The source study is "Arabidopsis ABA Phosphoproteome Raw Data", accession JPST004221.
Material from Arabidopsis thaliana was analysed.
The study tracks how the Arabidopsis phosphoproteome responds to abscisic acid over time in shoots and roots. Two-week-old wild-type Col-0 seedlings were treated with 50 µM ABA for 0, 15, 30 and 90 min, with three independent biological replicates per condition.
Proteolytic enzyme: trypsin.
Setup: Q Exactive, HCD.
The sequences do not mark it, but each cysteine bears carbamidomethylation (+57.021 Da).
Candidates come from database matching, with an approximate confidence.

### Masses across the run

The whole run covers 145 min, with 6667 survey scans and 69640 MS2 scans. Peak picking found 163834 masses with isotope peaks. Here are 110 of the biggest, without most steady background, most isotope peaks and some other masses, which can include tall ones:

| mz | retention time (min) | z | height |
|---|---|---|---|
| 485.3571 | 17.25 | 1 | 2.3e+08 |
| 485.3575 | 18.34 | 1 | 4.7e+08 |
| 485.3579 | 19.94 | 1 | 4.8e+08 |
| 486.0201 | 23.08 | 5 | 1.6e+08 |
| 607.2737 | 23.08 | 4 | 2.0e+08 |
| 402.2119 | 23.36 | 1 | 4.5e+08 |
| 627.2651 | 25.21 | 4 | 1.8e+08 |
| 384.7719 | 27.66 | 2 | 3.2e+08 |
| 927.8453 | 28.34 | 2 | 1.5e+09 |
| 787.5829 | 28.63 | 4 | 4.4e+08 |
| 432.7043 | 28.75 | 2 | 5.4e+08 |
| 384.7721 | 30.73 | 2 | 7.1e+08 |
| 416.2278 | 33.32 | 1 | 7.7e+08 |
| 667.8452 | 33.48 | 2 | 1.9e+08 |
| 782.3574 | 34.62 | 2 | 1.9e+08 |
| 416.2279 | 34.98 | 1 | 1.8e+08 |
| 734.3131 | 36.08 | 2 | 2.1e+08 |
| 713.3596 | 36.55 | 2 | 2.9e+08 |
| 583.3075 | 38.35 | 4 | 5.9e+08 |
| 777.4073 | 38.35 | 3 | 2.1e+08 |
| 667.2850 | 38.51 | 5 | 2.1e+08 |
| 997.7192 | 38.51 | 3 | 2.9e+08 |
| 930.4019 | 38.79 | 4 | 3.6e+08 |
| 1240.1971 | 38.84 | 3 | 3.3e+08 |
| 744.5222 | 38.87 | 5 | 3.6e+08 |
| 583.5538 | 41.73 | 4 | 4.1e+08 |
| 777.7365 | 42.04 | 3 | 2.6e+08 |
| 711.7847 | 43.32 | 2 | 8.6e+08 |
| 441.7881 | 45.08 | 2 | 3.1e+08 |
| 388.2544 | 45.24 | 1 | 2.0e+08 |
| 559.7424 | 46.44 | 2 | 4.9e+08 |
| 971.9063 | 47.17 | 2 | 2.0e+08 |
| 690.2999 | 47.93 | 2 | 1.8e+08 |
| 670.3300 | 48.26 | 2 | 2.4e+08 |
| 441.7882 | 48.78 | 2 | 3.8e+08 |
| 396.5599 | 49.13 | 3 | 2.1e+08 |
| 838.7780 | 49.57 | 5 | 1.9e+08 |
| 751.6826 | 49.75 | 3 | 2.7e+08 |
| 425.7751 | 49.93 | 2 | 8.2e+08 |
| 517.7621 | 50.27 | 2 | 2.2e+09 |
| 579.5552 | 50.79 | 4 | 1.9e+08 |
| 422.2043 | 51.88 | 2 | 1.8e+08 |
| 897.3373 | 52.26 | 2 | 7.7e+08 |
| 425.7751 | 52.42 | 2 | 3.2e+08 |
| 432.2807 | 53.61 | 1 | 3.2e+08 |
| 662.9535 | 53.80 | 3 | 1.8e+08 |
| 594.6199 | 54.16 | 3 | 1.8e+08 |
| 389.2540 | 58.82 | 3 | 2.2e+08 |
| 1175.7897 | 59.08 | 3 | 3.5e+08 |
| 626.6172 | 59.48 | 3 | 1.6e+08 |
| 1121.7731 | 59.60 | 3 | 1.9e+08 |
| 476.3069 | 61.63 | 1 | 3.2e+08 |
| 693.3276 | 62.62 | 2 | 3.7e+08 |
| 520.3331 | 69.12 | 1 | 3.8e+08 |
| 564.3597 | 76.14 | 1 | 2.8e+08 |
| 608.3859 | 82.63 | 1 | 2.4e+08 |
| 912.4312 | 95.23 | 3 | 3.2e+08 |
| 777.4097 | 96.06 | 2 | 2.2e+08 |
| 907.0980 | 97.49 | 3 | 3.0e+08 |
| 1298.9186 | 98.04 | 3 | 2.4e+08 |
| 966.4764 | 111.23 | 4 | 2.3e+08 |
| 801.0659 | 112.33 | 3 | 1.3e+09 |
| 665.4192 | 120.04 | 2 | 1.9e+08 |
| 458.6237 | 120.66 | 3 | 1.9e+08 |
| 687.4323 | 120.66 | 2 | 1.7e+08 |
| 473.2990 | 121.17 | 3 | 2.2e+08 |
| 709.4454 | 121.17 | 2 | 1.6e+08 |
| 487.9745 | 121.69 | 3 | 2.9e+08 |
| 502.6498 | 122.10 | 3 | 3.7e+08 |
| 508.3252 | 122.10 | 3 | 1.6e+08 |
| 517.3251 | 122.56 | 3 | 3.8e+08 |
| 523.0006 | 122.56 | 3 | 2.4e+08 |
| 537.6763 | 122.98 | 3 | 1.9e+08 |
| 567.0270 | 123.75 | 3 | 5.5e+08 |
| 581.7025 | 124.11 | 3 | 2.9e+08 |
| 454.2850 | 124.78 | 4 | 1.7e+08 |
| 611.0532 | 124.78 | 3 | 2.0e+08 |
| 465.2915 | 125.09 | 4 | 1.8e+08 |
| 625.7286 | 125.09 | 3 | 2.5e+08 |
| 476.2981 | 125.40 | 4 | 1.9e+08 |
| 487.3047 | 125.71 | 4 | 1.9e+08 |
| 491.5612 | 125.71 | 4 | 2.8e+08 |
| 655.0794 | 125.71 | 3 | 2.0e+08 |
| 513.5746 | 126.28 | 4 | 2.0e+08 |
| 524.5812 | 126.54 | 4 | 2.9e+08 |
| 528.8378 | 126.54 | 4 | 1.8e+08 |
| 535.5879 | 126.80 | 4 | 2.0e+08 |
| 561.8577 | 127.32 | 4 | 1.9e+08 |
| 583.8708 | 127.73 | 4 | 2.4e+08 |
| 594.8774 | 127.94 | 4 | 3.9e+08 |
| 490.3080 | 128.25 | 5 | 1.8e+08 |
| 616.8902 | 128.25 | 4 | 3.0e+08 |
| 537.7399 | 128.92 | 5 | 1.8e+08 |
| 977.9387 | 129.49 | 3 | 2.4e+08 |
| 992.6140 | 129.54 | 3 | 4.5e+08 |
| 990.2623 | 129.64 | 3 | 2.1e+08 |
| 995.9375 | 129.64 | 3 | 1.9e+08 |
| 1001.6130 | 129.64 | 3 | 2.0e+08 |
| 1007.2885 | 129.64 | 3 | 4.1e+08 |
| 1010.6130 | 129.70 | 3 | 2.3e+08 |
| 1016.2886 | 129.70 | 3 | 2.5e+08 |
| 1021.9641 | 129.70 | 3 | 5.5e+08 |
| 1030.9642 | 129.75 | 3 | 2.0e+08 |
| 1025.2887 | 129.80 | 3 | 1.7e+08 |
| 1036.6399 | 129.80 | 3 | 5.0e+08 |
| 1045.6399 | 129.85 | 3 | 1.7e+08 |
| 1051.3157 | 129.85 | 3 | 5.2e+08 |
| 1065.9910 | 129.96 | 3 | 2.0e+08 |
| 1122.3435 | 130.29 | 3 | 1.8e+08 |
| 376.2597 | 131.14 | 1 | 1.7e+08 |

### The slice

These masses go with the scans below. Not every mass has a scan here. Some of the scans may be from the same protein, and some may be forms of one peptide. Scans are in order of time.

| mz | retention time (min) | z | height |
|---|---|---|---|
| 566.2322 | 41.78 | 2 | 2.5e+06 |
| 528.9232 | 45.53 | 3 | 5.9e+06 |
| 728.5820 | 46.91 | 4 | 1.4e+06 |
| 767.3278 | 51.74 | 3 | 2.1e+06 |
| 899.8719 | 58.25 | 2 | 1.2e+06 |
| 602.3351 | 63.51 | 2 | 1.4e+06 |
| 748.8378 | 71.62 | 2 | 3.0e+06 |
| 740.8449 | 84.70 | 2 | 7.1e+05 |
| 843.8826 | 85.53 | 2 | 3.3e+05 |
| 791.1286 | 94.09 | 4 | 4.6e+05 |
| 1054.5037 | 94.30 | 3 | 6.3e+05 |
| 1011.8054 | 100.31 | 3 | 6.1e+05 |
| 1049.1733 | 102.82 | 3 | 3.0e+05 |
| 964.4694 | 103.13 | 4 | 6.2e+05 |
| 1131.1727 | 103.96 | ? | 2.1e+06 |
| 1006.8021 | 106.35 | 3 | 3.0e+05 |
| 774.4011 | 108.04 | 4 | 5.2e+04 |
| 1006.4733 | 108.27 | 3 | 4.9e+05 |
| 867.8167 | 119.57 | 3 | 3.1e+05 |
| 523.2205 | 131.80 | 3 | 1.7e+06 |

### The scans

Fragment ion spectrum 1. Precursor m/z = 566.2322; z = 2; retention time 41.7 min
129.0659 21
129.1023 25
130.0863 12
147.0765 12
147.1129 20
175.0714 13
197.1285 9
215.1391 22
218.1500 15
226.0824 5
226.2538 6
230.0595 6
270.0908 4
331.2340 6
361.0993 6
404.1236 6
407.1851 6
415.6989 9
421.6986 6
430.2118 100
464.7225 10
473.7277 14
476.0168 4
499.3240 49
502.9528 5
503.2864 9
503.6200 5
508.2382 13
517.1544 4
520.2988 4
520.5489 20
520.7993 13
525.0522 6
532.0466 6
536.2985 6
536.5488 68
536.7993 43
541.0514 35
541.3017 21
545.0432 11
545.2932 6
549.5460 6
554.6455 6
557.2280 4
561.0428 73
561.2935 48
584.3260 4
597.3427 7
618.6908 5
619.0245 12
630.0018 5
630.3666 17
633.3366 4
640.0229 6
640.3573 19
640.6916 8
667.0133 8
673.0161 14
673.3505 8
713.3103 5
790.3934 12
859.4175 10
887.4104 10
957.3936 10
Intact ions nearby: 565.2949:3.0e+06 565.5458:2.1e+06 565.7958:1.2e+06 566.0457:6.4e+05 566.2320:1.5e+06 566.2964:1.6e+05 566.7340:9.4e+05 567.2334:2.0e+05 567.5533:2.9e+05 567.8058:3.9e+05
Potential peptides:
1) SSS[+79.9663]CMPALAK [99%]
Fragment assignments: 147.1129 is y1, 218.1500 is y2, 331.2340 is y3, 499.3240 is y5, 630.3666 is y6, 790.3934 is y7, 957.3936 is y8, 175.0714 is b2, 129.1023 is y1-H2O, 130.0863 is y1-NH3, 859.4175 is y8-H3PO4, 430.2118 is y8-H3PO4++, 473.7277 is y9-H3PO4++, 404.1236 is b4-H3PO4, 147.0765 is a2, 557.2280 is precursor-H2O++

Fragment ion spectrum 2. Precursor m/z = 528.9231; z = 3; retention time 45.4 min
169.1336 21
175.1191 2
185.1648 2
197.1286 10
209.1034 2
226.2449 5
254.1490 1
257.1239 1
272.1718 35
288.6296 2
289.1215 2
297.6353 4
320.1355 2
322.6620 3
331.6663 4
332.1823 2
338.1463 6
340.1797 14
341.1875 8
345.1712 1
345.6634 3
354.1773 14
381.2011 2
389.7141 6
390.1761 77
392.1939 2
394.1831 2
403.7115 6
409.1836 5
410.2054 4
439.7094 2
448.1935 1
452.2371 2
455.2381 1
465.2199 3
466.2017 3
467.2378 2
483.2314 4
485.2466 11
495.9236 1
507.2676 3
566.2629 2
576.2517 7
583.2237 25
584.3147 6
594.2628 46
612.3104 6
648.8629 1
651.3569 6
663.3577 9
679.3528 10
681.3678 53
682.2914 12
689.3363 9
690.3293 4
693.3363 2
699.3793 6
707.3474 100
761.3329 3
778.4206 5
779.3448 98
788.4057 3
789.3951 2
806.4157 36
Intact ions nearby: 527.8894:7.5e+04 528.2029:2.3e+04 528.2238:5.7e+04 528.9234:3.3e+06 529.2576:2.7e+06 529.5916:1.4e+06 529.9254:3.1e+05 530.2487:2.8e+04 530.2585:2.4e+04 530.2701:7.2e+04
Potential peptides:
1) EAHAGQLVPVGSS[+79.9663]PR [70%]
2) EAHAGQLVPVGS[+79.9663]SPR [30%]
These differ only in where the modification sits.
Fragment assignments, assuming the first: 175.1191 is y1, 272.1718 is y2, 583.2237 is y5, 682.2914 is y6, 779.3448 is y7, 390.1761 is y7++, 439.7094 is y8++, 338.1463 is b3, 409.1836 is b4, 466.2017 is b5, 594.2628 is b6, 297.6353 is b6++, 707.3474 is b7, 354.1773 is b7++, 806.4157 is b8, 403.7115 is b8++, 452.2371 is b9++, 485.2466 is y5-H3PO4, 584.3147 is y6-H3PO4, 681.3678 is y7-H3PO4, 761.3329 is y7-H2O, 320.1355 is b3-H2O, 448.1935 is b5-H2O, 576.2517 is b6-H2O, 288.6296 is b6-H2O++, 289.1215 is b6-NH3++, 689.3363 is b7-H2O, 345.1712 is b7-H2O++, 345.6634 is b7-NH3++, 788.4057 is b8-H2O, 789.3951 is b8-NH3, 679.3528 is a7, 778.4206 is a8, 169.1336 is int(VP-CO), 197.1286 is int(VP), 209.1034 is int(AH), 254.1490 is int(PVG), 257.1239 is int(AGQ), 394.1831 is int(HAGQ)

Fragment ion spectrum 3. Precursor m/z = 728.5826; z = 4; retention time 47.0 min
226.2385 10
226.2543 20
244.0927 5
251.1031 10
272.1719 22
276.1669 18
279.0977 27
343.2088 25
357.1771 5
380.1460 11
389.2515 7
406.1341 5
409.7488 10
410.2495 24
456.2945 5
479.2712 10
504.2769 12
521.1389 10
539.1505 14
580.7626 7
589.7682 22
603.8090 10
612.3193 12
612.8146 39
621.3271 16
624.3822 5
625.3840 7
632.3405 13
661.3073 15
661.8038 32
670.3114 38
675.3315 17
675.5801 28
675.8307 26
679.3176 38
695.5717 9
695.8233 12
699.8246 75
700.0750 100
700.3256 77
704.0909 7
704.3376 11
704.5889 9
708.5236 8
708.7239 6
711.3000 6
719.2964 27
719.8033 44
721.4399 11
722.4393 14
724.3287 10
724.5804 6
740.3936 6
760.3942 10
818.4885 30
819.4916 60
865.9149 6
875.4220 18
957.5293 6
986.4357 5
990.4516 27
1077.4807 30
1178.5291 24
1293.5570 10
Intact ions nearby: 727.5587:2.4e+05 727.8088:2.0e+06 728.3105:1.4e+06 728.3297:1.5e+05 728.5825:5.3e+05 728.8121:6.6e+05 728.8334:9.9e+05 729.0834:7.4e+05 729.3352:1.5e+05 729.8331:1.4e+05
Potential peptides:
1) DPPFHAVAPASNSHTSSAAAES[+79.9663]THSINK [15%]
2) DPPFHAVAPASNSHTSSAAAESTHS[+79.9663]INK [15%]
3) DPPFHAVAPASNSHTSSAAAEST[+79.9663]HSINK [10%]
4) DPPFHAVAPAS[+79.9663]NSHTSSAAAESTHSINK [5%]
These differ only in where the modification sits.
Fragment assignments, assuming the first: 699.8246 is y27++++, 704.0909 is precursor-H3PO4++++, 724.3287 is precursor-NH3++++, 700.0750 is y27++++ iso1, 700.3256 is y27++++ iso2, 704.3376 is precursor-H3PO4++++ iso1, 704.5889 is precursor-H3PO4++++ iso2, 724.5804 is precursor-NH3++++ iso1

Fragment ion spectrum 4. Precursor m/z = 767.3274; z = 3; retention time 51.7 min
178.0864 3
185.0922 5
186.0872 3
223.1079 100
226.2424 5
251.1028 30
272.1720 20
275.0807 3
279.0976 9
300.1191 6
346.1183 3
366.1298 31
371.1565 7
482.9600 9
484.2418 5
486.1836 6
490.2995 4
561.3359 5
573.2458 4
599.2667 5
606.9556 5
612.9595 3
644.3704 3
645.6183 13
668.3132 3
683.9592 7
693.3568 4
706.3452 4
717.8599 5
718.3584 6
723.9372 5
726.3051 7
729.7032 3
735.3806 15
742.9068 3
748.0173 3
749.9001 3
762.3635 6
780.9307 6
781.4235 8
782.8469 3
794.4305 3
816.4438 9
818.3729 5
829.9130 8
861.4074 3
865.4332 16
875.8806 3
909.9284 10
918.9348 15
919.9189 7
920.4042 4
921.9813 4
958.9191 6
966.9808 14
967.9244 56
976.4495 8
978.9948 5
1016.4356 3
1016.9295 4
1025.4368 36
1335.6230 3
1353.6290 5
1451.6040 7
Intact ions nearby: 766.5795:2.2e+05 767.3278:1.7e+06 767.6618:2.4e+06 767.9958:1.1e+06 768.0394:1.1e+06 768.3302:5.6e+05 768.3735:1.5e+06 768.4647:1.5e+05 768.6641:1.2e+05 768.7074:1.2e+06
Potential peptides:
1) SYDPSDAIGTSS[+79.9663]EEGYAGASKK [45%]
2) SYDPSDAIGTS[+79.9663]SEEGYAGASKK [35%]
3) SYDPSDAIGT[+79.9663]SSEEGYAGASKK [10%]
These differ only in where the modification sits.
Fragment assignments, assuming the first: 490.2995 is y5, 561.3359 is y6, 781.4235 is y8, 1451.6040 is y14, 726.3051 is y14++, 782.8469 is y15++, 818.3729 is y16++, 875.8806 is y17++, 967.9244 is y19++, 645.6183 is y19+++, 1025.4368 is y20++, 683.9592 is y20+++, 251.1028 is b2, 366.1298 is b3, 1353.6290 is y14-H3PO4, 918.9348 is y19-H3PO4++, 958.9191 is y19-H2O++, 976.4495 is y20-H3PO4++, 1016.4356 is y20-H2O++, 1016.9295 is y20-NH3++, 223.1079 is a2, 185.0922 is int(PS), 279.0976 is int(YD), 300.1191 is int(DPS), 371.1565 is int(PSDA), 484.2418 is int(PSDAI)

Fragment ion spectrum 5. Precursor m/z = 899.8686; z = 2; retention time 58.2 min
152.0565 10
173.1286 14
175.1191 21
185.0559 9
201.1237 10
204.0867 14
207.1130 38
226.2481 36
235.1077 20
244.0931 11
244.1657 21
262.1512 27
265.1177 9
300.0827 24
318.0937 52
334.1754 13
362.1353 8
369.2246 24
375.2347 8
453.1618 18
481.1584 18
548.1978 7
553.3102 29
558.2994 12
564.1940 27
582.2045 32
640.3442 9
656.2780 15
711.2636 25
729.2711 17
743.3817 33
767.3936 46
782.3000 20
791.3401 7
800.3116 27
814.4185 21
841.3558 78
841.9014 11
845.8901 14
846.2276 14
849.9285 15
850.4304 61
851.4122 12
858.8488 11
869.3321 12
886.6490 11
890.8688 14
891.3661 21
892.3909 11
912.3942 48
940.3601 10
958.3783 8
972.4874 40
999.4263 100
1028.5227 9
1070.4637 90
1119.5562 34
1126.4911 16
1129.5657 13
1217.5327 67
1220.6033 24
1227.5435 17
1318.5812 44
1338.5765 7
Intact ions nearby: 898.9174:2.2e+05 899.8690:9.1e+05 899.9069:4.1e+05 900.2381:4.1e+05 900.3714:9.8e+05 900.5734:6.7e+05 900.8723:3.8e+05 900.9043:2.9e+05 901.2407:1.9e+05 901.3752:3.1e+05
Potential peptides:
1) DSDYTFASAGQNS[+79.9663]ISR [98%]
Fragment assignments: 175.1191 is y1, 262.1512 is y2, 375.2347 is y3, 656.2780 is y5, 841.3558 is y7, 912.3942 is y8, 999.4263 is y9, 1070.4637 is y10, 1217.5327 is y11, 1318.5812 is y12, 318.0937 is b3, 481.1584 is b4, 582.2045 is b5, 729.2711 is b6, 800.3116 is b7, 958.3783 is b9, 558.2994 is y5-H3PO4, 743.3817 is y7-H3PO4, 814.4185 is y8-H3PO4, 972.4874 is y10-H3PO4, 1119.5562 is y11-H3PO4, 1220.6033 is y12-H3PO4, 185.0559 is b2-H2O, 300.0827 is b3-H2O, 564.1940 is b5-H2O, 711.2636 is b6-H2O, 782.3000 is b7-H2O, 869.3321 is b8-H2O, 940.3601 is b9-H2O, 453.1618 is a4, 890.8688 is precursor-H2O++, 173.1286 is int(IS-CO), 201.1237 is int(IS), 265.1177 is int(YT), 891.3661 is precursor-H2O++ iso1

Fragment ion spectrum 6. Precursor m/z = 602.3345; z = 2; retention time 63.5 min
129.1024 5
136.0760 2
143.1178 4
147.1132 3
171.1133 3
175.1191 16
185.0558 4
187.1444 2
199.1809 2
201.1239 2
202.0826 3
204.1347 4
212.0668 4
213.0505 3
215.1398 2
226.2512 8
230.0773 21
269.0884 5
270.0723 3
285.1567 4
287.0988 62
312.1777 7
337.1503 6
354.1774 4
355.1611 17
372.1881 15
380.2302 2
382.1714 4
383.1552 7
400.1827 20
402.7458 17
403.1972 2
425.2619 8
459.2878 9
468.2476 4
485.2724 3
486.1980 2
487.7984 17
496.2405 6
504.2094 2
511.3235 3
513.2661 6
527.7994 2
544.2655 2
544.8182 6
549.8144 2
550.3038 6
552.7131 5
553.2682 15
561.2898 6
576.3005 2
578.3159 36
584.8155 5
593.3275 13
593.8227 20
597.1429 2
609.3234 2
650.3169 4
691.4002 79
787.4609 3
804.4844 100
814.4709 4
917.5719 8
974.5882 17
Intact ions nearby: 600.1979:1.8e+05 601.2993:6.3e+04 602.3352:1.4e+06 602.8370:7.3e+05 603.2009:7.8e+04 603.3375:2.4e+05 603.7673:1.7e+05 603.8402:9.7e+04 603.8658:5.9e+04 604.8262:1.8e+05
Potential peptides:
1) ATQALFFLHR [55%]
Fragment assignments: 175.1191 is y1, 312.1777 is y2, 425.2619 is y3, 372.1881 is b4, 485.2724 is b5, 354.1774 is b4-H2O, 355.1611 is b4-NH3, 468.2476 is b5-NH3, 593.3275 is precursor-H2O++, 593.8227 is precursor-NH3++

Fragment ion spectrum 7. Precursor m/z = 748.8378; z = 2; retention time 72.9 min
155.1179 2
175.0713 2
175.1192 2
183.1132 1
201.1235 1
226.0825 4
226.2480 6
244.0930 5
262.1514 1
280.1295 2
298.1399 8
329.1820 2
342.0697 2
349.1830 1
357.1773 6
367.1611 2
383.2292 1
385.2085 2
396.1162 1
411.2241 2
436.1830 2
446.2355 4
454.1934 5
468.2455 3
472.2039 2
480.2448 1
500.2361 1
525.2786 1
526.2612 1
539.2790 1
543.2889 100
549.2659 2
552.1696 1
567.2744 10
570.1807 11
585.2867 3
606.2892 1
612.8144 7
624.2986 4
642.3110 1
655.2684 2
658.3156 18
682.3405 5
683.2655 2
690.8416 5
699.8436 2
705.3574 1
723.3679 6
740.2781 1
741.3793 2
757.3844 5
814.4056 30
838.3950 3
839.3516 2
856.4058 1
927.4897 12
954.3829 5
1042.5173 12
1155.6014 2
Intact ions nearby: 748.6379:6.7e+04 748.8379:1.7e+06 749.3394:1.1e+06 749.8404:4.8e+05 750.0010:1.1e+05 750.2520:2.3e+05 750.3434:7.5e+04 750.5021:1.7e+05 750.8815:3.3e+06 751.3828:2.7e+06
Potential peptides:
1) SSS[+79.9663]LDLGVDPPSSR [95%]
Fragment assignments: 175.1192 is y1, 262.1514 is y2, 349.1830 is y3, 446.2355 is y4, 543.2889 is y5, 658.3156 is y6, 757.3844 is y7, 814.4056 is y8, 927.4897 is y9, 1042.5173 is y10, 1155.6014 is y11, 175.0713 is b2, 342.0697 is b3, 570.1807 is b5, 683.2655 is b6, 839.3516 is b8, 954.3829 is b9, 525.2786 is y5-H2O, 526.2612 is y5-NH3, 612.8144 is y12-H3PO4++, 244.0930 is b3-H3PO4, 357.1773 is b4-H3PO4, 472.2039 is b5-H3PO4, 552.1696 is b5-H2O, 585.2867 is b6-H3PO4, 642.3110 is b7-H3PO4, 741.3793 is b8-H3PO4, 856.4058 is b9-H3PO4, 655.2684 is a6, 699.8436 is precursor-H3PO4++, 385.2085 is int(DLGV), 396.1162 is int(S[+79.9663]LD)

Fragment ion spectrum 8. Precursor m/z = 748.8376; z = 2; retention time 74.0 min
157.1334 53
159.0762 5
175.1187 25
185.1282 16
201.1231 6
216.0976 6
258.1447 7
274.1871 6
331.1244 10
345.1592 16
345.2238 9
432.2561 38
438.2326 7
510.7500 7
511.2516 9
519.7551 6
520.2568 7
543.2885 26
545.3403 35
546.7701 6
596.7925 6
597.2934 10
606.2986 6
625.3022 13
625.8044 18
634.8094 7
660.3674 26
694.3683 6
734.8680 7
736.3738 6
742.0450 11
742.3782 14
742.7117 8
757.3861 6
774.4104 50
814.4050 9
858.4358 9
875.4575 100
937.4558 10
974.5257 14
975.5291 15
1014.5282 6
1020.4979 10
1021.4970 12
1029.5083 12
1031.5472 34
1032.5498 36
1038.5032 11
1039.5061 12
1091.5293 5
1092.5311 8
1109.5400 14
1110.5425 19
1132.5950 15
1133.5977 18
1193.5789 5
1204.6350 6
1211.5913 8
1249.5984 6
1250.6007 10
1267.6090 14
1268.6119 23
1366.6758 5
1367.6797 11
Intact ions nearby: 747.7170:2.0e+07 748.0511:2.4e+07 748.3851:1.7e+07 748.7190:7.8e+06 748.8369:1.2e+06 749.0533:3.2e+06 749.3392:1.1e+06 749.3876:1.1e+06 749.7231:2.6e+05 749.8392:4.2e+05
The same precursor as scan 7. A modification may sit on another residue here, which would move the fragments between the two sites. The peaks in common include scan 7's y1, y5, y7 and y8.
Potential peptides:
1) S[+79.9663]SSLDLGVDPPSSR [55%]
2) SSS[+79.9663]LDLGVDPPSSR [15%]
3) SS[+79.9663]SLDLGVDPPSSR [15%]
These differ only in where the modification sits.
Fragment assignments, assuming the first: 175.1187 is y1, 543.2885 is y5, 757.3861 is y7, 814.4050 is y8
Further peaks fit a co-eluting peptide: AICIVHNETATGVTNDISAVR, charge 3, m/z 747.72; its peaks: 185.1282 is b2, 274.1871 is y2, 345.1592 is b3, 345.2238 is y3, 432.2561 is y4, 545.3403 is y5, 660.3674 is y6, 694.3683 is b6, 774.4104 is y7, 875.4575 is y8, 937.4558 is b8, 974.5257 is y9, 1031.5472 is y10, 1038.5032 is b9, 1109.5400 is b10, 1132.5950 is y11, 1267.6090 is b12, 1366.6758 is b13

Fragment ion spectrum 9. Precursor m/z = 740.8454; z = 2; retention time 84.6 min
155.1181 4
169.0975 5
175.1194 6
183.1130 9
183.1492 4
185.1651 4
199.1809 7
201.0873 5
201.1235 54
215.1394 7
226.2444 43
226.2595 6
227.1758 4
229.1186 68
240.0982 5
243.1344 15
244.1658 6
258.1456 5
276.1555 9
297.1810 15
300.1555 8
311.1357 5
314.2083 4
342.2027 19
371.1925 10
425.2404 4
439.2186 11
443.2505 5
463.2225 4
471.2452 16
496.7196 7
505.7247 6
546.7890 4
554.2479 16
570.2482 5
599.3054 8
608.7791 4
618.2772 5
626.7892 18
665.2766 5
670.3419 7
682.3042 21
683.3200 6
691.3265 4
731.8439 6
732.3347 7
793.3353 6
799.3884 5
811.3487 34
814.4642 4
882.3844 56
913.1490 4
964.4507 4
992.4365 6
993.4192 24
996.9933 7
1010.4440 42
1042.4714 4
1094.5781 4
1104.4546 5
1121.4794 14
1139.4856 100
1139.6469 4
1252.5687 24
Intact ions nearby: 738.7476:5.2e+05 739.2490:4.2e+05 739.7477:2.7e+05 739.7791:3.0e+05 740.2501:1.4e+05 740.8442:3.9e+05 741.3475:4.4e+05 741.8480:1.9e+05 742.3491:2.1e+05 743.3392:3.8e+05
Potential peptides:
1) DLIESEKMEACR [90%]
Fragment assignments: 175.1194 is y1, 1010.4440 is y8, 505.7247 is y8++, 1139.4856 is y9, 570.2482 is y9++, 1252.5687 is y10, 626.7892 is y10++, 229.1186 is b2, 342.2027 is b3, 471.2452 is b4, 992.4365 is y8-H2O, 993.4192 is y8-NH3, 496.7196 is y8-H2O++, 1121.4794 is y9-H2O, 618.2772 is y10-NH3++, 201.1235 is a2, 314.2083 is a3, 443.2505 is a4, 731.8439 is precursor-H2O++, 732.3347 is precursor-NH3++, 199.1809 is int(LI-CO), 201.0873 is int(EA), 215.1394 is int(IE-CO), 227.1758 is int(LI), 243.1344 is int(IE), 258.1456 is int(EK)

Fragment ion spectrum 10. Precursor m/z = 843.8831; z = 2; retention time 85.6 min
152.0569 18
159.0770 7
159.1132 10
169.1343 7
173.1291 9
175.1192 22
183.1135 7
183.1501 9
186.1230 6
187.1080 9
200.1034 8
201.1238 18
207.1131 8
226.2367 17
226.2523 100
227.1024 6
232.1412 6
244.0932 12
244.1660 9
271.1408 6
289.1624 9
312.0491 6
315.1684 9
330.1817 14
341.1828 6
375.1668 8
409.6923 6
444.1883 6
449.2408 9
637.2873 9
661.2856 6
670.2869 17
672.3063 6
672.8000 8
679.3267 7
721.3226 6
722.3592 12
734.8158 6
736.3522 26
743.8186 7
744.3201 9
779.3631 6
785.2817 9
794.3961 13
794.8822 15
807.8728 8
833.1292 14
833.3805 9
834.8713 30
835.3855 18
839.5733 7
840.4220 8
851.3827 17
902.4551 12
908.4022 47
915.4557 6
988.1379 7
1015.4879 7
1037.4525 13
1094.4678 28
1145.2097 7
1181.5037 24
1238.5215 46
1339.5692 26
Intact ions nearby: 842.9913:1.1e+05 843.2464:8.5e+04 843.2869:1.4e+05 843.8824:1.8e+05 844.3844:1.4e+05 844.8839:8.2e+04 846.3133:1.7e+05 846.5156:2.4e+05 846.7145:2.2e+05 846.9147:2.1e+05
Potential peptides:
1) LSFTGSGEGN[+0.9840]GGFWNR [99%]
Fragment assignments: 175.1192 is y1, 289.1624 is y2, 679.3267 is y5, 736.3522 is y6, 851.3827 is y7, 908.4022 is y8, 1037.4525 is y9, 1094.4678 is y10, 1181.5037 is y11, 1238.5215 is y12, 1339.5692 is y13, 670.2869 is y13++, 743.8186 is y14++, 201.1238 is b2, 449.2408 is b4, 779.3631 is b8, 661.2856 is y13-H2O++, 734.8158 is y14-H2O++, 183.1135 is b2-H2O, 330.1817 is b3-H2O, 173.1291 is a2, 834.8713 is precursor-H2O++, 159.0770 is int(TG), 244.0932 is int(GEG), 744.3201 is y14++ iso1

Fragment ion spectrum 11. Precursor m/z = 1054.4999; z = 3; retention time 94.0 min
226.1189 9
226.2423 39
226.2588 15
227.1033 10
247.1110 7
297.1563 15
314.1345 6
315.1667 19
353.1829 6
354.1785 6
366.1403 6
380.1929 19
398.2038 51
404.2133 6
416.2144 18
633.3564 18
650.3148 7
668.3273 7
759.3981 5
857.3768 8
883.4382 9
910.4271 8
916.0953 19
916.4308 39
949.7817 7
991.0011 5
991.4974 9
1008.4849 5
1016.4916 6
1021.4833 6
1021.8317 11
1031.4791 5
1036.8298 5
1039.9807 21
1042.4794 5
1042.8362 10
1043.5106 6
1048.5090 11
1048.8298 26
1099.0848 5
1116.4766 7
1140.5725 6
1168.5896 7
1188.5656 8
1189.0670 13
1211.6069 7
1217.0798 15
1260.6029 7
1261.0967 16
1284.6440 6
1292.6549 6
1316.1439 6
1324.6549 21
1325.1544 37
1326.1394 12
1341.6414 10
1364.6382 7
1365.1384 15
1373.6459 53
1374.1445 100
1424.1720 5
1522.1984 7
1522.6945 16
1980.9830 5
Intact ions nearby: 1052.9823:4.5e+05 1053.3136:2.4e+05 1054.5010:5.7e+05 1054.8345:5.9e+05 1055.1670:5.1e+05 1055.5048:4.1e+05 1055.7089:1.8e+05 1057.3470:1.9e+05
Potential peptides:
1) VNTTPESGPSIPQILHM[+15.9949]INGSDGS[+79.9663]PSSSKK [85%]
Fragment assignments: 633.3564 is y6, 857.3768 is y8, 1039.9807 is y19++, 1188.5656 is y22++, 1217.0798 is y23++, 1260.6029 is y24++, 1373.6459 is y26++, 1424.1720 is y27++, 949.7817 is y27+++, 1021.4833 is y29+++, 315.1667 is b3, 416.2144 is b4, 759.3981 is y8-H3PO4, 1980.9830 is y19-H3PO4, 991.0011 is y19-H3PO4++, 1031.4791 is y19-NH3++, 1211.6069 is y24-H3PO4++, 1324.6549 is y26-H3PO4++, 1341.6414 is y26-CH4SO++, 1364.6382 is y26-H2O++, 1365.1384 is y26-NH3++, 1522.6945 is y29-H2O++, 297.1563 is b3-H2O, 398.2038 is b4-H2O, 1043.5106 is b20-NH3++, 1021.8317 is precursor-H3PO4+++, 1048.5090 is precursor-H2O+++, 1048.8298 is precursor-NH3+++, 226.1189 is int(PQ), 227.1033 is int(PE), 314.1345 is int(PES), 991.4974 is y19-H3PO4++ iso1, 1189.0670 is y22++ iso1, 1261.0967 is y24++ iso1, 1325.1544 is y26-H3PO4++ iso1, 1374.1445 is y26++ iso1

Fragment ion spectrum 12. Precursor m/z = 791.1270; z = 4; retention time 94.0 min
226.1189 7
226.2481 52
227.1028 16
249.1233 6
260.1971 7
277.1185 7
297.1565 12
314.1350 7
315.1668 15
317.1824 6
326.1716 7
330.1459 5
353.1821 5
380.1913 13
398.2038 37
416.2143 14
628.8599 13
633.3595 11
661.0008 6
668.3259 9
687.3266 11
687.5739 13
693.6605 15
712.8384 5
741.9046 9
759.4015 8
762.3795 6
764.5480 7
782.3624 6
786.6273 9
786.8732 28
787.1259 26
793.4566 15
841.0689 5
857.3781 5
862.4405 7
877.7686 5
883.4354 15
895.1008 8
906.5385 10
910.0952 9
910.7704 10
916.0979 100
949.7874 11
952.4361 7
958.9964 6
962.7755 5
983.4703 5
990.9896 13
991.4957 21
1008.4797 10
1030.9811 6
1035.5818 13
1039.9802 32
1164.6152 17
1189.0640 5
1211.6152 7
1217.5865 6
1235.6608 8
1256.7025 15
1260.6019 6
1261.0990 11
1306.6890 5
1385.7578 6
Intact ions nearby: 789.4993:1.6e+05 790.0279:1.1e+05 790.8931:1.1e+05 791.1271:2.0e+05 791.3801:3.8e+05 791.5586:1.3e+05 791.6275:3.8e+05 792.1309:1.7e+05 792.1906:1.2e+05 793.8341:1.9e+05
Same neutral mass as scan 11, at another charge and at about the same time. The peaks in common include scan 11's b3, b4, y6, y8, y19++, y24++ and y27+++.
Potential peptides:
1) VNTTPESGPSIPQILHM[+15.9949]INGSDGS[+79.9663]PSSSKK [60%]
Fragment assignments: 633.3595 is y6, 317.1824 is y6++, 857.3781 is y8, 1039.9802 is y19++, 693.6605 is y19+++, 1260.6019 is y24++, 916.0979 is y26+++, 949.7874 is y27+++, 983.4703 is y28+++, 315.1668 is b3, 416.2143 is b4, 759.4015 is y8-H3PO4, 990.9896 is y19-H3PO4++, 1030.9811 is y19-H2O++, 1211.6152 is y24-H3PO4++, 297.1565 is b3-H2O, 398.2038 is b4-H2O, 952.4361 is b10-H2O, 786.6273 is precursor-H2O++++, 786.8732 is precursor-NH3++++, 226.1189 is int(PQ), 227.1028 is int(PE), 314.1350 is int(PES), 787.1259 is precursor-NH3++++ iso1, 991.4957 is y19-H3PO4++ iso1, 1261.0990 is y24++ iso1
Further peaks fit a co-eluting peptide: EFAAEEISSM[+15.9949]VLIK, charge 2, m/z 791.91; its peaks: 260.1971 is y2, 277.1185 is b2, 906.5385 is y8, 1035.5818 is y9, 1164.6152 is y10, 1235.6608 is y11, 1306.6890 is y12

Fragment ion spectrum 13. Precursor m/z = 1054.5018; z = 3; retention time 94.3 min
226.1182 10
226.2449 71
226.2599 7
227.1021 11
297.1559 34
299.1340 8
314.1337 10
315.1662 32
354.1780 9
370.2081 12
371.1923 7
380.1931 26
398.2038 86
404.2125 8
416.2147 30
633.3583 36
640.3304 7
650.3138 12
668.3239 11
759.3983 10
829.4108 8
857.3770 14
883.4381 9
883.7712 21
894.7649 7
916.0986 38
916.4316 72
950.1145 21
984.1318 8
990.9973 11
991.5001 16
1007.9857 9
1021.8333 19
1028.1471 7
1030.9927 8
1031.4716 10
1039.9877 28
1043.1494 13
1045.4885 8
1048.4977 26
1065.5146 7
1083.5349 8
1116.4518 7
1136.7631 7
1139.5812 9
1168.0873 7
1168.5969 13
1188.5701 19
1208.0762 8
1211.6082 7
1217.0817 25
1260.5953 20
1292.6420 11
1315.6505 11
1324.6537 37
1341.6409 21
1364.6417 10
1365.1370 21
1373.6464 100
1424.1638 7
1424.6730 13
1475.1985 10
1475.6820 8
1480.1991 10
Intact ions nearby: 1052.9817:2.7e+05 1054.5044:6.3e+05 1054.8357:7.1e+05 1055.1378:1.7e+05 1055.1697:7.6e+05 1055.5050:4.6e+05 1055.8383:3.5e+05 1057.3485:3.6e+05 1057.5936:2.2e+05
Same precursor as scan 11 and at about the same time. Shared peaks include that scan's y6, y8, y19++, y22++, y23++, y24++, y26++ and y27++.
Potential peptides:
1) VNTTPESGPSIPQILHM[+15.9949]INGSDGS[+79.9663]PSSSKK [85%]
Fragment assignments: 633.3583 is y6, 857.3770 is y8, 1116.4518 is y11, 1039.9877 is y19++, 1188.5701 is y22++, 1217.0817 is y23++, 1260.5953 is y24++, 1373.6464 is y26++, 1424.1638 is y27++, 315.1662 is b3, 416.2147 is b4, 1083.5349 is b11, 759.3983 is y8-H3PO4, 990.9973 is y19-H3PO4++, 1007.9857 is y19-CH4SO++, 1031.4716 is y19-NH3++, 1139.5812 is y22-H3PO4++, 1168.0873 is y23-H3PO4++, 1208.0762 is y23-H2O++, 1211.6082 is y24-H3PO4++, 1324.6537 is y26-H3PO4++, 1341.6409 is y26-CH4SO++, 1364.6417 is y26-H2O++, 1365.1370 is y26-NH3++, 297.1559 is b3-H2O, 398.2038 is b4-H2O, 1065.5146 is b11-H2O, 1021.8333 is precursor-H3PO4+++, 1048.4977 is precursor-H2O+++, 226.1182 is int(PQ), 227.1021 is int(PE), 314.1337 is int(PES), 991.5001 is y19-H3PO4++ iso1, 1168.5969 is y23-H3PO4++ iso1, 1424.6730 is y27++ iso1

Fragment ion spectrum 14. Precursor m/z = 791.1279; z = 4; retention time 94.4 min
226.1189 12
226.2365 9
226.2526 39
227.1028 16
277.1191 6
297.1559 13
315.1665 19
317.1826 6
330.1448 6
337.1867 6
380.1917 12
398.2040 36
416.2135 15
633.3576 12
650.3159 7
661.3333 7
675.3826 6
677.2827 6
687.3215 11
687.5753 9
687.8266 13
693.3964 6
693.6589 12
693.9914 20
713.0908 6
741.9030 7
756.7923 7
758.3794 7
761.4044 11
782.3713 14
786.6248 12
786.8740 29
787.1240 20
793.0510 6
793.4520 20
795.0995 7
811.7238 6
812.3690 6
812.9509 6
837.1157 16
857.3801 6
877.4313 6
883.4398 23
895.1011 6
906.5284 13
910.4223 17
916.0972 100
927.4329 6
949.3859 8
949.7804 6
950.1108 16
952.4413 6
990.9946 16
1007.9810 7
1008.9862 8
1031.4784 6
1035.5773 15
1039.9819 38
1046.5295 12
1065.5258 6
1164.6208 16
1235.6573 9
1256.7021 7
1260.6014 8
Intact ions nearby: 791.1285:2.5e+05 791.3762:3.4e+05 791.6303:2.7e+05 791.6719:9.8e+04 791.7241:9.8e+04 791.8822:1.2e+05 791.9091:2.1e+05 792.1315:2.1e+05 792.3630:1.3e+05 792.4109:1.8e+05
Same neutral mass as scan 13, at another charge and at about the same time. The peaks in common include scan 13's b3, b4, y6, y8, y19++ and y24++.
Potential peptides:
1) VNTTPESGPSIPQILHM[+15.9949]INGSDGS[+79.9663]PSSSKK [85%]
Fragment assignments: 633.3576 is y6, 317.1826 is y6++, 857.3801 is y8, 927.4329 is y17++, 1039.9819 is y19++, 693.6589 is y19+++, 811.7238 is y23+++, 1260.6014 is y24++, 916.0972 is y26+++, 949.7804 is y27+++, 315.1665 is b3, 416.2135 is b4, 990.9946 is y19-H3PO4++, 1007.9810 is y19-CH4SO++, 1031.4784 is y19-NH3++, 297.1559 is b3-H2O, 398.2040 is b4-H2O, 952.4413 is b10-H2O, 1065.5258 is b11-H2O, 786.6248 is precursor-H2O++++, 786.8740 is precursor-NH3++++, 226.1189 is int(PQ), 227.1028 is int(PE), 693.9914 is y19+++ iso1, 787.1240 is precursor-NH3++++ iso1, 950.1108 is y27+++ iso1
Further peaks fit a co-eluting peptide: EFAAEEISSM[+15.9949]VLIK, charge 2, m/z 791.91; its peaks: 277.1191 is b2, 677.2827 is b6, 793.4520 is y7, 906.5284 is y8, 1035.5773 is y9, 1164.6208 is y10, 1235.6573 is y11

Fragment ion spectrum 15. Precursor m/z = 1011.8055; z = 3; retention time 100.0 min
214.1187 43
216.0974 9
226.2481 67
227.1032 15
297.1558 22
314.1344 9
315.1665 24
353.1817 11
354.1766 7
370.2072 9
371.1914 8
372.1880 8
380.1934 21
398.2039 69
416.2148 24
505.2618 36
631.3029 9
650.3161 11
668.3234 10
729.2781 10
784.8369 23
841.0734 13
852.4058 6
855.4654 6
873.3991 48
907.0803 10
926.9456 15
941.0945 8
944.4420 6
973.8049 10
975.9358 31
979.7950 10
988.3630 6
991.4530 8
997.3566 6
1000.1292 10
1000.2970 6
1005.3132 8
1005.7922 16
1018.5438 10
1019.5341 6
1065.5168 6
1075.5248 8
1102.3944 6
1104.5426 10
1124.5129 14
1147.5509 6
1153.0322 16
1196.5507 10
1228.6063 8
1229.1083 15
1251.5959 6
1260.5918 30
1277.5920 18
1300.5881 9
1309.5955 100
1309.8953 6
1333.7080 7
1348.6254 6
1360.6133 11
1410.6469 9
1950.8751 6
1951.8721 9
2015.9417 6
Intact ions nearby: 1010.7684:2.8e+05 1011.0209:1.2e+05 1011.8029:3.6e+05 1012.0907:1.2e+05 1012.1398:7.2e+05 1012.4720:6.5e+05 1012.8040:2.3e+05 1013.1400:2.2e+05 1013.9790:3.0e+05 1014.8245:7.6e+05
Relative to scan 11, the neutral mass is about 128.08 Da lighter. Recurring here: that scan's b3 and b4. Shifted by that mass, divided by the ion's charge: that scan's y6 to 505.2618 (y5 here), y8 to 729.2781 (y7 here), y19++ to 975.9358 (y18++ here), y22++ to 1124.5129 (y21++ here), y23++ to 1153.0322 (y22++ here).
Potential peptides:
1) VNTTPESGPSIPQILHM[+15.9949]INGSDGS[+79.9663]PSSSK [85%]
Fragment assignments: 505.2618 is y5, 729.2781 is y7, 988.3630 is y10, 1950.8751 is y18, 975.9358 is y18++, 1124.5129 is y21++, 1153.0322 is y22++, 1196.5507 is y23++, 1309.5955 is y25++, 907.0803 is y26+++, 1410.6469 is y27++, 214.1187 is b2, 315.1665 is b3, 416.2148 is b4, 631.3029 is y7-H3PO4, 926.9456 is y18-H3PO4++, 1075.5248 is y21-H3PO4++, 1147.5509 is y23-H3PO4++, 1277.5920 is y25-CH4SO++, 1300.5881 is y25-H2O++, 297.1558 is b3-H2O, 398.2039 is b4-H2O, 1065.5168 is b11-H2O, 1005.7922 is precursor-H2O+++, 216.0974 is int(NT), 227.1032 is int(PE), 314.1344 is int(PES), 372.1880 is int(INGS), 1951.8721 is y18 iso1

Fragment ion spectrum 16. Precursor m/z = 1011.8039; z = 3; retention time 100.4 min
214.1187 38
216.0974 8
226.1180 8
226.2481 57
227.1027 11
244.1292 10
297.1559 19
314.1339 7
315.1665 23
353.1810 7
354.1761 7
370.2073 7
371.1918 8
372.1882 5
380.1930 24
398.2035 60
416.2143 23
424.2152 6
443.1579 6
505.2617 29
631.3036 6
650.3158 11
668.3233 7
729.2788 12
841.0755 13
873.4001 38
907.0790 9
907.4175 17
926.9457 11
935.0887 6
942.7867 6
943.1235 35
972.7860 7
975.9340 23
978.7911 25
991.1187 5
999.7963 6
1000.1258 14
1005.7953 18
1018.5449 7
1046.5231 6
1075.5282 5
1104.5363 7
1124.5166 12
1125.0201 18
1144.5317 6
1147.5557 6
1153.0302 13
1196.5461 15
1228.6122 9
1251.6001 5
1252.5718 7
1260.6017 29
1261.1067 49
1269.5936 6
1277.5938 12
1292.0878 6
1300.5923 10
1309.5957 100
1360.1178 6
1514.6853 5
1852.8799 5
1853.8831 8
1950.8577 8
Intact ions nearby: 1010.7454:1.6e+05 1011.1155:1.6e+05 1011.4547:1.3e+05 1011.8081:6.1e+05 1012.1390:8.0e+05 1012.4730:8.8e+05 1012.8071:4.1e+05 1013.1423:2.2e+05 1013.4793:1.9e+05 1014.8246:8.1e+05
Same precursor as scan 15 and at about the same time. Recurring here: that scan's y7, y18, y18++, y21++, y22++, y23++, y25++ and y26+++.
Potential peptides:
1) VNTTPESGPSIPQILHM[+15.9949]INGSDGS[+79.9663]PSSSK [85%]
Fragment assignments: 505.2617 is y5, 729.2788 is y7, 1950.8577 is y18, 975.9340 is y18++, 1124.5166 is y21++, 1153.0302 is y22++, 1196.5461 is y23++, 1309.5957 is y25++, 1360.1178 is y26++, 907.0790 is y26+++, 214.1187 is b2, 315.1665 is b3, 416.2143 is b4, 244.1292 is y5-H2O++, 631.3036 is y7-H3PO4, 1514.6853 is y15-H3PO4, 1852.8799 is y18-H3PO4, 926.9457 is y18-H3PO4++, 1075.5282 is y21-H3PO4++, 1147.5557 is y23-H3PO4++, 1260.6017 is y25-H3PO4++, 1277.5938 is y25-CH4SO++, 1300.5923 is y25-H2O++, 297.1559 is b3-H2O, 398.2035 is b4-H2O, 1005.7953 is precursor-H2O+++, 216.0974 is int(NT), 226.1180 is int(PQ), 227.1027 is int(PE), 314.1339 is int(PES), 372.1882 is int(INGS), 907.4175 is y26+++ iso1, 1125.0201 is y21++ iso1, 1261.1067 is y25-H3PO4++ iso1, 1853.8831 is y18-H3PO4 iso1

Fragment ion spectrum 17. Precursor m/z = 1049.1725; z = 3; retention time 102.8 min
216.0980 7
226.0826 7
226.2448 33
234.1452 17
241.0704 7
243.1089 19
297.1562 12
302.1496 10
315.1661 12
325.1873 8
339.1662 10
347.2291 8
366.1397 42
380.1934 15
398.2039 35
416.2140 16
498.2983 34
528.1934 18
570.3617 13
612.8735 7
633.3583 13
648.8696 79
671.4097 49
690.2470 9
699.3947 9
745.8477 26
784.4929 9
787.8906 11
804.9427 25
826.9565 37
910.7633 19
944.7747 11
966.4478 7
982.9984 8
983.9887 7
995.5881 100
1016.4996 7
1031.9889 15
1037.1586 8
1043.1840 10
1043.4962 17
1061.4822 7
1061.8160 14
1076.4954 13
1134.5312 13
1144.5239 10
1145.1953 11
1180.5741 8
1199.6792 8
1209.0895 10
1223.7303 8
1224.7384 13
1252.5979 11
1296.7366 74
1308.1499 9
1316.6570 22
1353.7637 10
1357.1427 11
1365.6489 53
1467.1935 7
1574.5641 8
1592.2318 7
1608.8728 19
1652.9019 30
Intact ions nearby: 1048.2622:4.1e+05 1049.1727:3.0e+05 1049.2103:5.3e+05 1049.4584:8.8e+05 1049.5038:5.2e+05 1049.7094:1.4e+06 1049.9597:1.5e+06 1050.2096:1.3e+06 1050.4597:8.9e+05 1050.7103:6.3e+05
Potential peptides:
1) VNTTPESGPSIPQILHMINGSDGS[+79.9663]PSSSKK [40%]
2) VNTTPESGPSIPQILHMINGS[+79.9663]DGSPSSSKK [15%]
These differ only in where the modification sits.
Fragment assignments, assuming the first: 633.3583 is y6, 1031.9889 is y19++, 1209.0895 is y23++, 1252.5979 is y24++, 1365.6489 is y26++, 315.1661 is b3, 416.2140 is b4, 1180.5741 is b12, 982.9984 is y19-H3PO4++, 1316.6570 is y26-H3PO4++, 1357.1427 is y26-NH3++, 297.1562 is b3-H2O, 398.2039 is b4-H2O, 1016.4996 is precursor-H3PO4+++, 1043.4962 is precursor-NH3+++

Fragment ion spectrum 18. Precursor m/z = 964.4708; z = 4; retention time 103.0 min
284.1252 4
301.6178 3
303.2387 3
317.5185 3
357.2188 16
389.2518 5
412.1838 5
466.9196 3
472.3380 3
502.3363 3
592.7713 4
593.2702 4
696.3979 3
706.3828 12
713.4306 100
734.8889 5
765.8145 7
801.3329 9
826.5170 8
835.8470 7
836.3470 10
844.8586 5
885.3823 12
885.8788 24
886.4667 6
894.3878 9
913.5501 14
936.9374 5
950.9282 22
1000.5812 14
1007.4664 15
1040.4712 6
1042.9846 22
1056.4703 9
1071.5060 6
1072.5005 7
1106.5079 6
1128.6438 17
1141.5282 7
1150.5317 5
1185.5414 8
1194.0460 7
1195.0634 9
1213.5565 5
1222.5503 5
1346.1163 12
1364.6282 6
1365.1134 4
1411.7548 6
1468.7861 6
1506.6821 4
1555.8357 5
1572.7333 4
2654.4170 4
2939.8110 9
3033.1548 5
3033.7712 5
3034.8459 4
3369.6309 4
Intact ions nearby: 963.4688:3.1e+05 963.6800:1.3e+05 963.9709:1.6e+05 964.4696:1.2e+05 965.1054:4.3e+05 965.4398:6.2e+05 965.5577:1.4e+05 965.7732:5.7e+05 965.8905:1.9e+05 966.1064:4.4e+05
Potential peptides:
1) IHFHDCFVQGCEASVLLAGSASGPGEQSSIPNLTLR [99%]
Fragment assignments: 389.2518 is y3, 502.3363 is y4, 713.4306 is y6, 357.2188 is y6++, 826.5170 is y7, 913.5501 is y8, 1000.5812 is y9, 1128.6438 is y10, 1411.7548 is y13, 706.3828 is y13++, 1468.7861 is y14, 734.8889 is y14++, 1555.8357 is y15, 1056.4703 is b8, 592.7713 is b9++, 765.8145 is b12++, 801.3329 is b13++, 844.8586 is b14++, 894.3878 is b15++, 950.9282 is b16++, 1007.4664 is b17++, 1042.9846 is b18++, 1071.5060 is b19++, 1150.5317 is b21++, 1194.0460 is b22++, 1222.5503 is b23++, 696.3979 is y6-NH3, 835.8470 is b14-H2O++, 836.3470 is b14-NH3++, 885.3823 is b15-H2O++, 885.8788 is b15-NH3++, 1106.5079 is b20-NH3++, 1141.5282 is b21-H2O++, 1185.5414 is b22-NH3++, 1213.5565 is b23-H2O++, 1506.6821 is b29-NH3++, 284.1252 is int(PGE), 412.1838 is int(PGEQ), 593.2702 is b9++ iso1

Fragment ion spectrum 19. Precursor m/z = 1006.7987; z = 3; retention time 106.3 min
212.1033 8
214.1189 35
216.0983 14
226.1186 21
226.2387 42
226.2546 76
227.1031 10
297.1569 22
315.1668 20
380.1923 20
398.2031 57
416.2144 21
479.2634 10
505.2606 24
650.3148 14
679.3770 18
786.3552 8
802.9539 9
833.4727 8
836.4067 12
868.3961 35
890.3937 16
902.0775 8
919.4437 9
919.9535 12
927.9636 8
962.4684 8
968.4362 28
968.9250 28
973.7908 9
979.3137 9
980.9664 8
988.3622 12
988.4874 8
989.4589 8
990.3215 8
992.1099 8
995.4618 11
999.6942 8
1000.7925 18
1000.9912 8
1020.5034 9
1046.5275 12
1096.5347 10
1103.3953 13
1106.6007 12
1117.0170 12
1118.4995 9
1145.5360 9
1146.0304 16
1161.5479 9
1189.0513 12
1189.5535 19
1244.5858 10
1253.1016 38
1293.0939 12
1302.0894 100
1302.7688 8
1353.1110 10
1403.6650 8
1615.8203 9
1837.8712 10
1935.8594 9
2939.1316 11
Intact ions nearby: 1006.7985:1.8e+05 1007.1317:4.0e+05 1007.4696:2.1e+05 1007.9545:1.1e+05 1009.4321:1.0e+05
Relative to scan 16, this peptide measures about 15.02 Da lighter. The peaks in common include that scan's b2, b3, b4 and y5. Shifted by that mass, divided by the ion's charge: scan 16's y18 to 1935.8594, y18++ to 968.4362, y21++ to 1117.0170, y23++ to 1189.0513, y25++ to 1302.0894.
Potential peptides:
1) VNTTPESGPSIPQILHMIN[+0.9840]GSDGS[+79.9663]PSSSK [90%]
Fragment assignments: 505.2606 is y5, 988.3622 is y10, 1103.3953 is y11, 1935.8594 is y18, 968.4362 is y18++, 1117.0170 is y21++, 1189.0513 is y23++, 1302.0894 is y25++, 902.0775 is y26+++, 214.1189 is b2, 315.1668 is b3, 416.2144 is b4, 786.3552 is b8, 1145.5360 is b22++, 890.3937 is y10-H3PO4, 1118.4995 is y12-H3PO4, 1837.8712 is y18-H3PO4, 919.4437 is y18-H3PO4++, 1096.5347 is y22-H3PO4++, 1253.1016 is y25-H3PO4++, 1293.0939 is y25-H2O++, 297.1569 is b3-H2O, 398.2031 is b4-H2O, 1000.7925 is precursor-H2O+++, 216.0983 is int(NT), 226.1186 is int(PQ), 227.1031 is int(PE), 919.9535 is y18-H3PO4++ iso1, 1146.0304 is b22++ iso1, 1189.5535 is y23++ iso1

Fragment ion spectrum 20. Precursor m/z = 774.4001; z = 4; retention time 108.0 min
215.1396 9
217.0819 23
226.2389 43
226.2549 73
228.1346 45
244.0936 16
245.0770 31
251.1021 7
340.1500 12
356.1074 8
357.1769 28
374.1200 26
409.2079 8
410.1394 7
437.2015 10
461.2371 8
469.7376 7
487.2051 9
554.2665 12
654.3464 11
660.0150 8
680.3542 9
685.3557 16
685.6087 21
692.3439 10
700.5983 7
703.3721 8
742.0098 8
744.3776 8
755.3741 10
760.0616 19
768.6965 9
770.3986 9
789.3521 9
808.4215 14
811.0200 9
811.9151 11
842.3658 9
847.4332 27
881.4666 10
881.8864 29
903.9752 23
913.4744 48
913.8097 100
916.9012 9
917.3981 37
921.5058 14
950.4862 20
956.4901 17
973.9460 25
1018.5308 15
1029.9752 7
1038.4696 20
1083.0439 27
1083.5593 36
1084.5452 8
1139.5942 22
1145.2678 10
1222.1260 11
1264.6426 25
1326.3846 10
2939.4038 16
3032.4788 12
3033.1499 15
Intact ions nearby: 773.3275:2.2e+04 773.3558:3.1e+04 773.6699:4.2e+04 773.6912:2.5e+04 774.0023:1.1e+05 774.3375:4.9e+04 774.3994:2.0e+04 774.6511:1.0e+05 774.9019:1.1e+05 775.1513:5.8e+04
Potential peptides:
1) INEPISYIETQIALFKLEQGDQKECK [90%]
Fragment assignments: 692.3439 is y5, 755.3741 is y12++, 811.9151 is y13++, 847.4332 is y14++, 903.9752 is y15++, 1018.5308 is y17++, 1083.0439 is y18++, 1139.5942 is y19++, 760.0616 is y19+++, 1264.6426 is y21++, 913.4744 is y23+++, 685.3557 is y23++++, 956.4901 is y24+++, 228.1346 is b2, 357.1769 is b3, 654.3464 is b6, 789.3521 is y6-H2O, 340.1500 is b3-NH3, 437.2015 is b4-NH3, 461.2371 is int(PISY), 703.3721 is int(PISYIE), 685.6087 is y23++++ iso1, 913.8097 is y23+++ iso1

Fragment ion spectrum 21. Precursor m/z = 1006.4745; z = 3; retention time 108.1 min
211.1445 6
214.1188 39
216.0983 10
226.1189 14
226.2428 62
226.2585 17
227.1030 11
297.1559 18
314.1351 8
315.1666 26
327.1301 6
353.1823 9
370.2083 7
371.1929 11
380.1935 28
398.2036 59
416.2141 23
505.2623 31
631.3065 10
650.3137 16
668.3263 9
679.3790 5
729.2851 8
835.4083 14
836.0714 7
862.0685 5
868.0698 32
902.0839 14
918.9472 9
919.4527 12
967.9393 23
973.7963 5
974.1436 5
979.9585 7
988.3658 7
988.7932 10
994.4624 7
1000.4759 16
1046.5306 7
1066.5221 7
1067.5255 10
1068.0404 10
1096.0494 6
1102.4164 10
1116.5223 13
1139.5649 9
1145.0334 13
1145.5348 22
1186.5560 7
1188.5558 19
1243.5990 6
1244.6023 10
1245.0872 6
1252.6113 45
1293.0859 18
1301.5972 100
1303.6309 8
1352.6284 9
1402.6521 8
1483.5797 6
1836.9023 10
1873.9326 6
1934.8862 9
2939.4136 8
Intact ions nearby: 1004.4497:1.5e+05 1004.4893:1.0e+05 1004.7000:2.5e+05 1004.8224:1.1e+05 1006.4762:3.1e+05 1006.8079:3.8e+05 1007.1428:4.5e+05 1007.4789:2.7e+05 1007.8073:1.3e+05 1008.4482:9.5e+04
Relative to scan 19, the neutral mass is about 0.97 Da lighter. Recurring here: that scan's b2, b3, b4, y5 and y10. Moved by the same mass, divided by the ion's charge: scan 19's y11 to 1102.4164, y18 to 1934.8862, y18++ to 967.9393, y21++ to 1116.5223, y23++ to 1188.5558.
Potential peptides:
1) VNTTPESGPSIPQILHMINGSDGS[+79.9663]PSSSK [85%]
Fragment assignments: 505.2623 is y5, 729.2851 is y7, 988.3658 is y10, 1102.4164 is y11, 1483.5797 is y14, 1934.8862 is y18, 967.9393 is y18++, 1116.5223 is y21++, 1145.0334 is y22++, 1188.5558 is y23++, 1301.5972 is y25++, 1402.6521 is y27++, 214.1188 is b2, 315.1666 is b3, 416.2141 is b4, 631.3065 is y7-H3PO4, 1836.9023 is y18-H3PO4, 918.9472 is y18-H3PO4++, 1067.5255 is y21-H3PO4++, 1096.0494 is y22-H3PO4++, 1139.5649 is y23-H3PO4++, 1252.6113 is y25-H3PO4++, 1293.0859 is y25-NH3++, 297.1559 is b3-H2O, 398.2036 is b4-H2O, 1000.4759 is precursor-H2O+++, 211.1445 is int(IP), 216.0983 is int(NT), 226.1189 is int(PQ), 227.1030 is int(PE), 314.1351 is int(PES), 919.4527 is y18-H3PO4++ iso1, 1145.5348 is y22++ iso1

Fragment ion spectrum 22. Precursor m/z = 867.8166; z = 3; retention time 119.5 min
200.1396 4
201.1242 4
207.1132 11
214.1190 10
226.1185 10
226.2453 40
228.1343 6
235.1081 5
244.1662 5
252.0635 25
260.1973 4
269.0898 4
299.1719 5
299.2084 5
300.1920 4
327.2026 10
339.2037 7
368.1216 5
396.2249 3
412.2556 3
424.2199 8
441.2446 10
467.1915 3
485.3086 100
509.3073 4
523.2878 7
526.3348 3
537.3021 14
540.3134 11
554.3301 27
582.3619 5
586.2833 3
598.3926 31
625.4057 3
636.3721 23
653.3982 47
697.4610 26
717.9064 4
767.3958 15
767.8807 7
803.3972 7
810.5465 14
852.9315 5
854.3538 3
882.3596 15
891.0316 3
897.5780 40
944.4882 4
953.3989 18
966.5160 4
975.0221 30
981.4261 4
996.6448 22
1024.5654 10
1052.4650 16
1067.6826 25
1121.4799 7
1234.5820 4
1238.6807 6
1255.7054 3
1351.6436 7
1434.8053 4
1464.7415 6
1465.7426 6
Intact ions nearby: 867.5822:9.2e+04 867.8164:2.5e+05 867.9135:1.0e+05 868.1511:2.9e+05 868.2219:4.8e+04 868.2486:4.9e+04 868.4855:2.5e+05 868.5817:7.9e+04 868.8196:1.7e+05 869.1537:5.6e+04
Potential peptides: no peptide assigned

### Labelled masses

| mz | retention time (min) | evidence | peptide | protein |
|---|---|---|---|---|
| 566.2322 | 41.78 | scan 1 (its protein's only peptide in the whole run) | SSS[+79.9663]CMPALAK | hypothetical protein (A0A178UEC1) (rests on one peptide) |
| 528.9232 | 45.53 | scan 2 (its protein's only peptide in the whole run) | EAHAGQLVPVGSS[+79.9663]PR (site uncertain) | NUP93A (rests on one peptide) |
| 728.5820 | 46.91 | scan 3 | DPPFHAVAPASNSHTSSAAAES[+79.9663]THSINK (only a guess) | CLASP, if the peptide is right |
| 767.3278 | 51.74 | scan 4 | SYDPSDAIGTSS[+79.9663]EEGYAGASKK (site uncertain) | CLASP |
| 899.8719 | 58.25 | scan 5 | DSDYTFASAGQNS[+79.9663]ISR | CLASP |
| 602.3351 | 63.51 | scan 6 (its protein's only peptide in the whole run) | ATQALFFLHR (uncertain) | PHT4, if the peptide is right (rests on one peptide) |
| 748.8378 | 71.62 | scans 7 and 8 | SSS[+79.9663]LDLGVDPPSSR | CLASP |
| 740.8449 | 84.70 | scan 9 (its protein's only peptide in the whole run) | DLIESEKMEACR | At3g03510 (rests on one peptide) |
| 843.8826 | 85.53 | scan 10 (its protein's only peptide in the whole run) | LSFTGSGEGN[+0.9840]GGFWNR | NTR2 (rests on one peptide) |
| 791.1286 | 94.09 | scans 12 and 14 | VNTTPESGPSIPQILHM[+15.9949]INGSDGS[+79.9663]PSSSKK | CLASP |
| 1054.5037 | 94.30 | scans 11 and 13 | VNTTPESGPSIPQILHM[+15.9949]INGSDGS[+79.9663]PSSSKK | CLASP |
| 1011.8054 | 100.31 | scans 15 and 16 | VNTTPESGPSIPQILHM[+15.9949]INGSDGS[+79.9663]PSSSK | CLASP |
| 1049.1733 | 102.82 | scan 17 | VNTTPESGPSIPQILHMINGSDGS[+79.9663]PSSSKK (only a guess) | CLASP, if the peptide is right |
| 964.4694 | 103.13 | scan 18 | IHFHDCFVQGCEASVLLAGSASGPGEQSSIPNLTLR | PER12 |
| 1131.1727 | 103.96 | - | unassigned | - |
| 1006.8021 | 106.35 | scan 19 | VNTTPESGPSIPQILHMIN[+0.9840]GSDGS[+79.9663]PSSSK | CLASP |
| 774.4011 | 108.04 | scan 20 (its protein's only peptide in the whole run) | INEPISYIETQIALFKLEQGDQKECK | RPN9B (rests on one peptide) |
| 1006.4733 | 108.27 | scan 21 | VNTTPESGPSIPQILHMINGSDGS[+79.9663]PSSSK | CLASP |
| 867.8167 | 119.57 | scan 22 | unassigned | - |
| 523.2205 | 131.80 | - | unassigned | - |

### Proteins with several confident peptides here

- Scans 4, 5, 7, 8, 11, 13, 14, 15, 16, 19 and 21: 5 peptides of CLIP-associated protein (CLASP, Q8RWY6). These scans cover residues 611-624, 1040-1061, 1125-1140 and 1198-1227 of its 1439 residues. Scans 3, 12 and 17 may belong here too.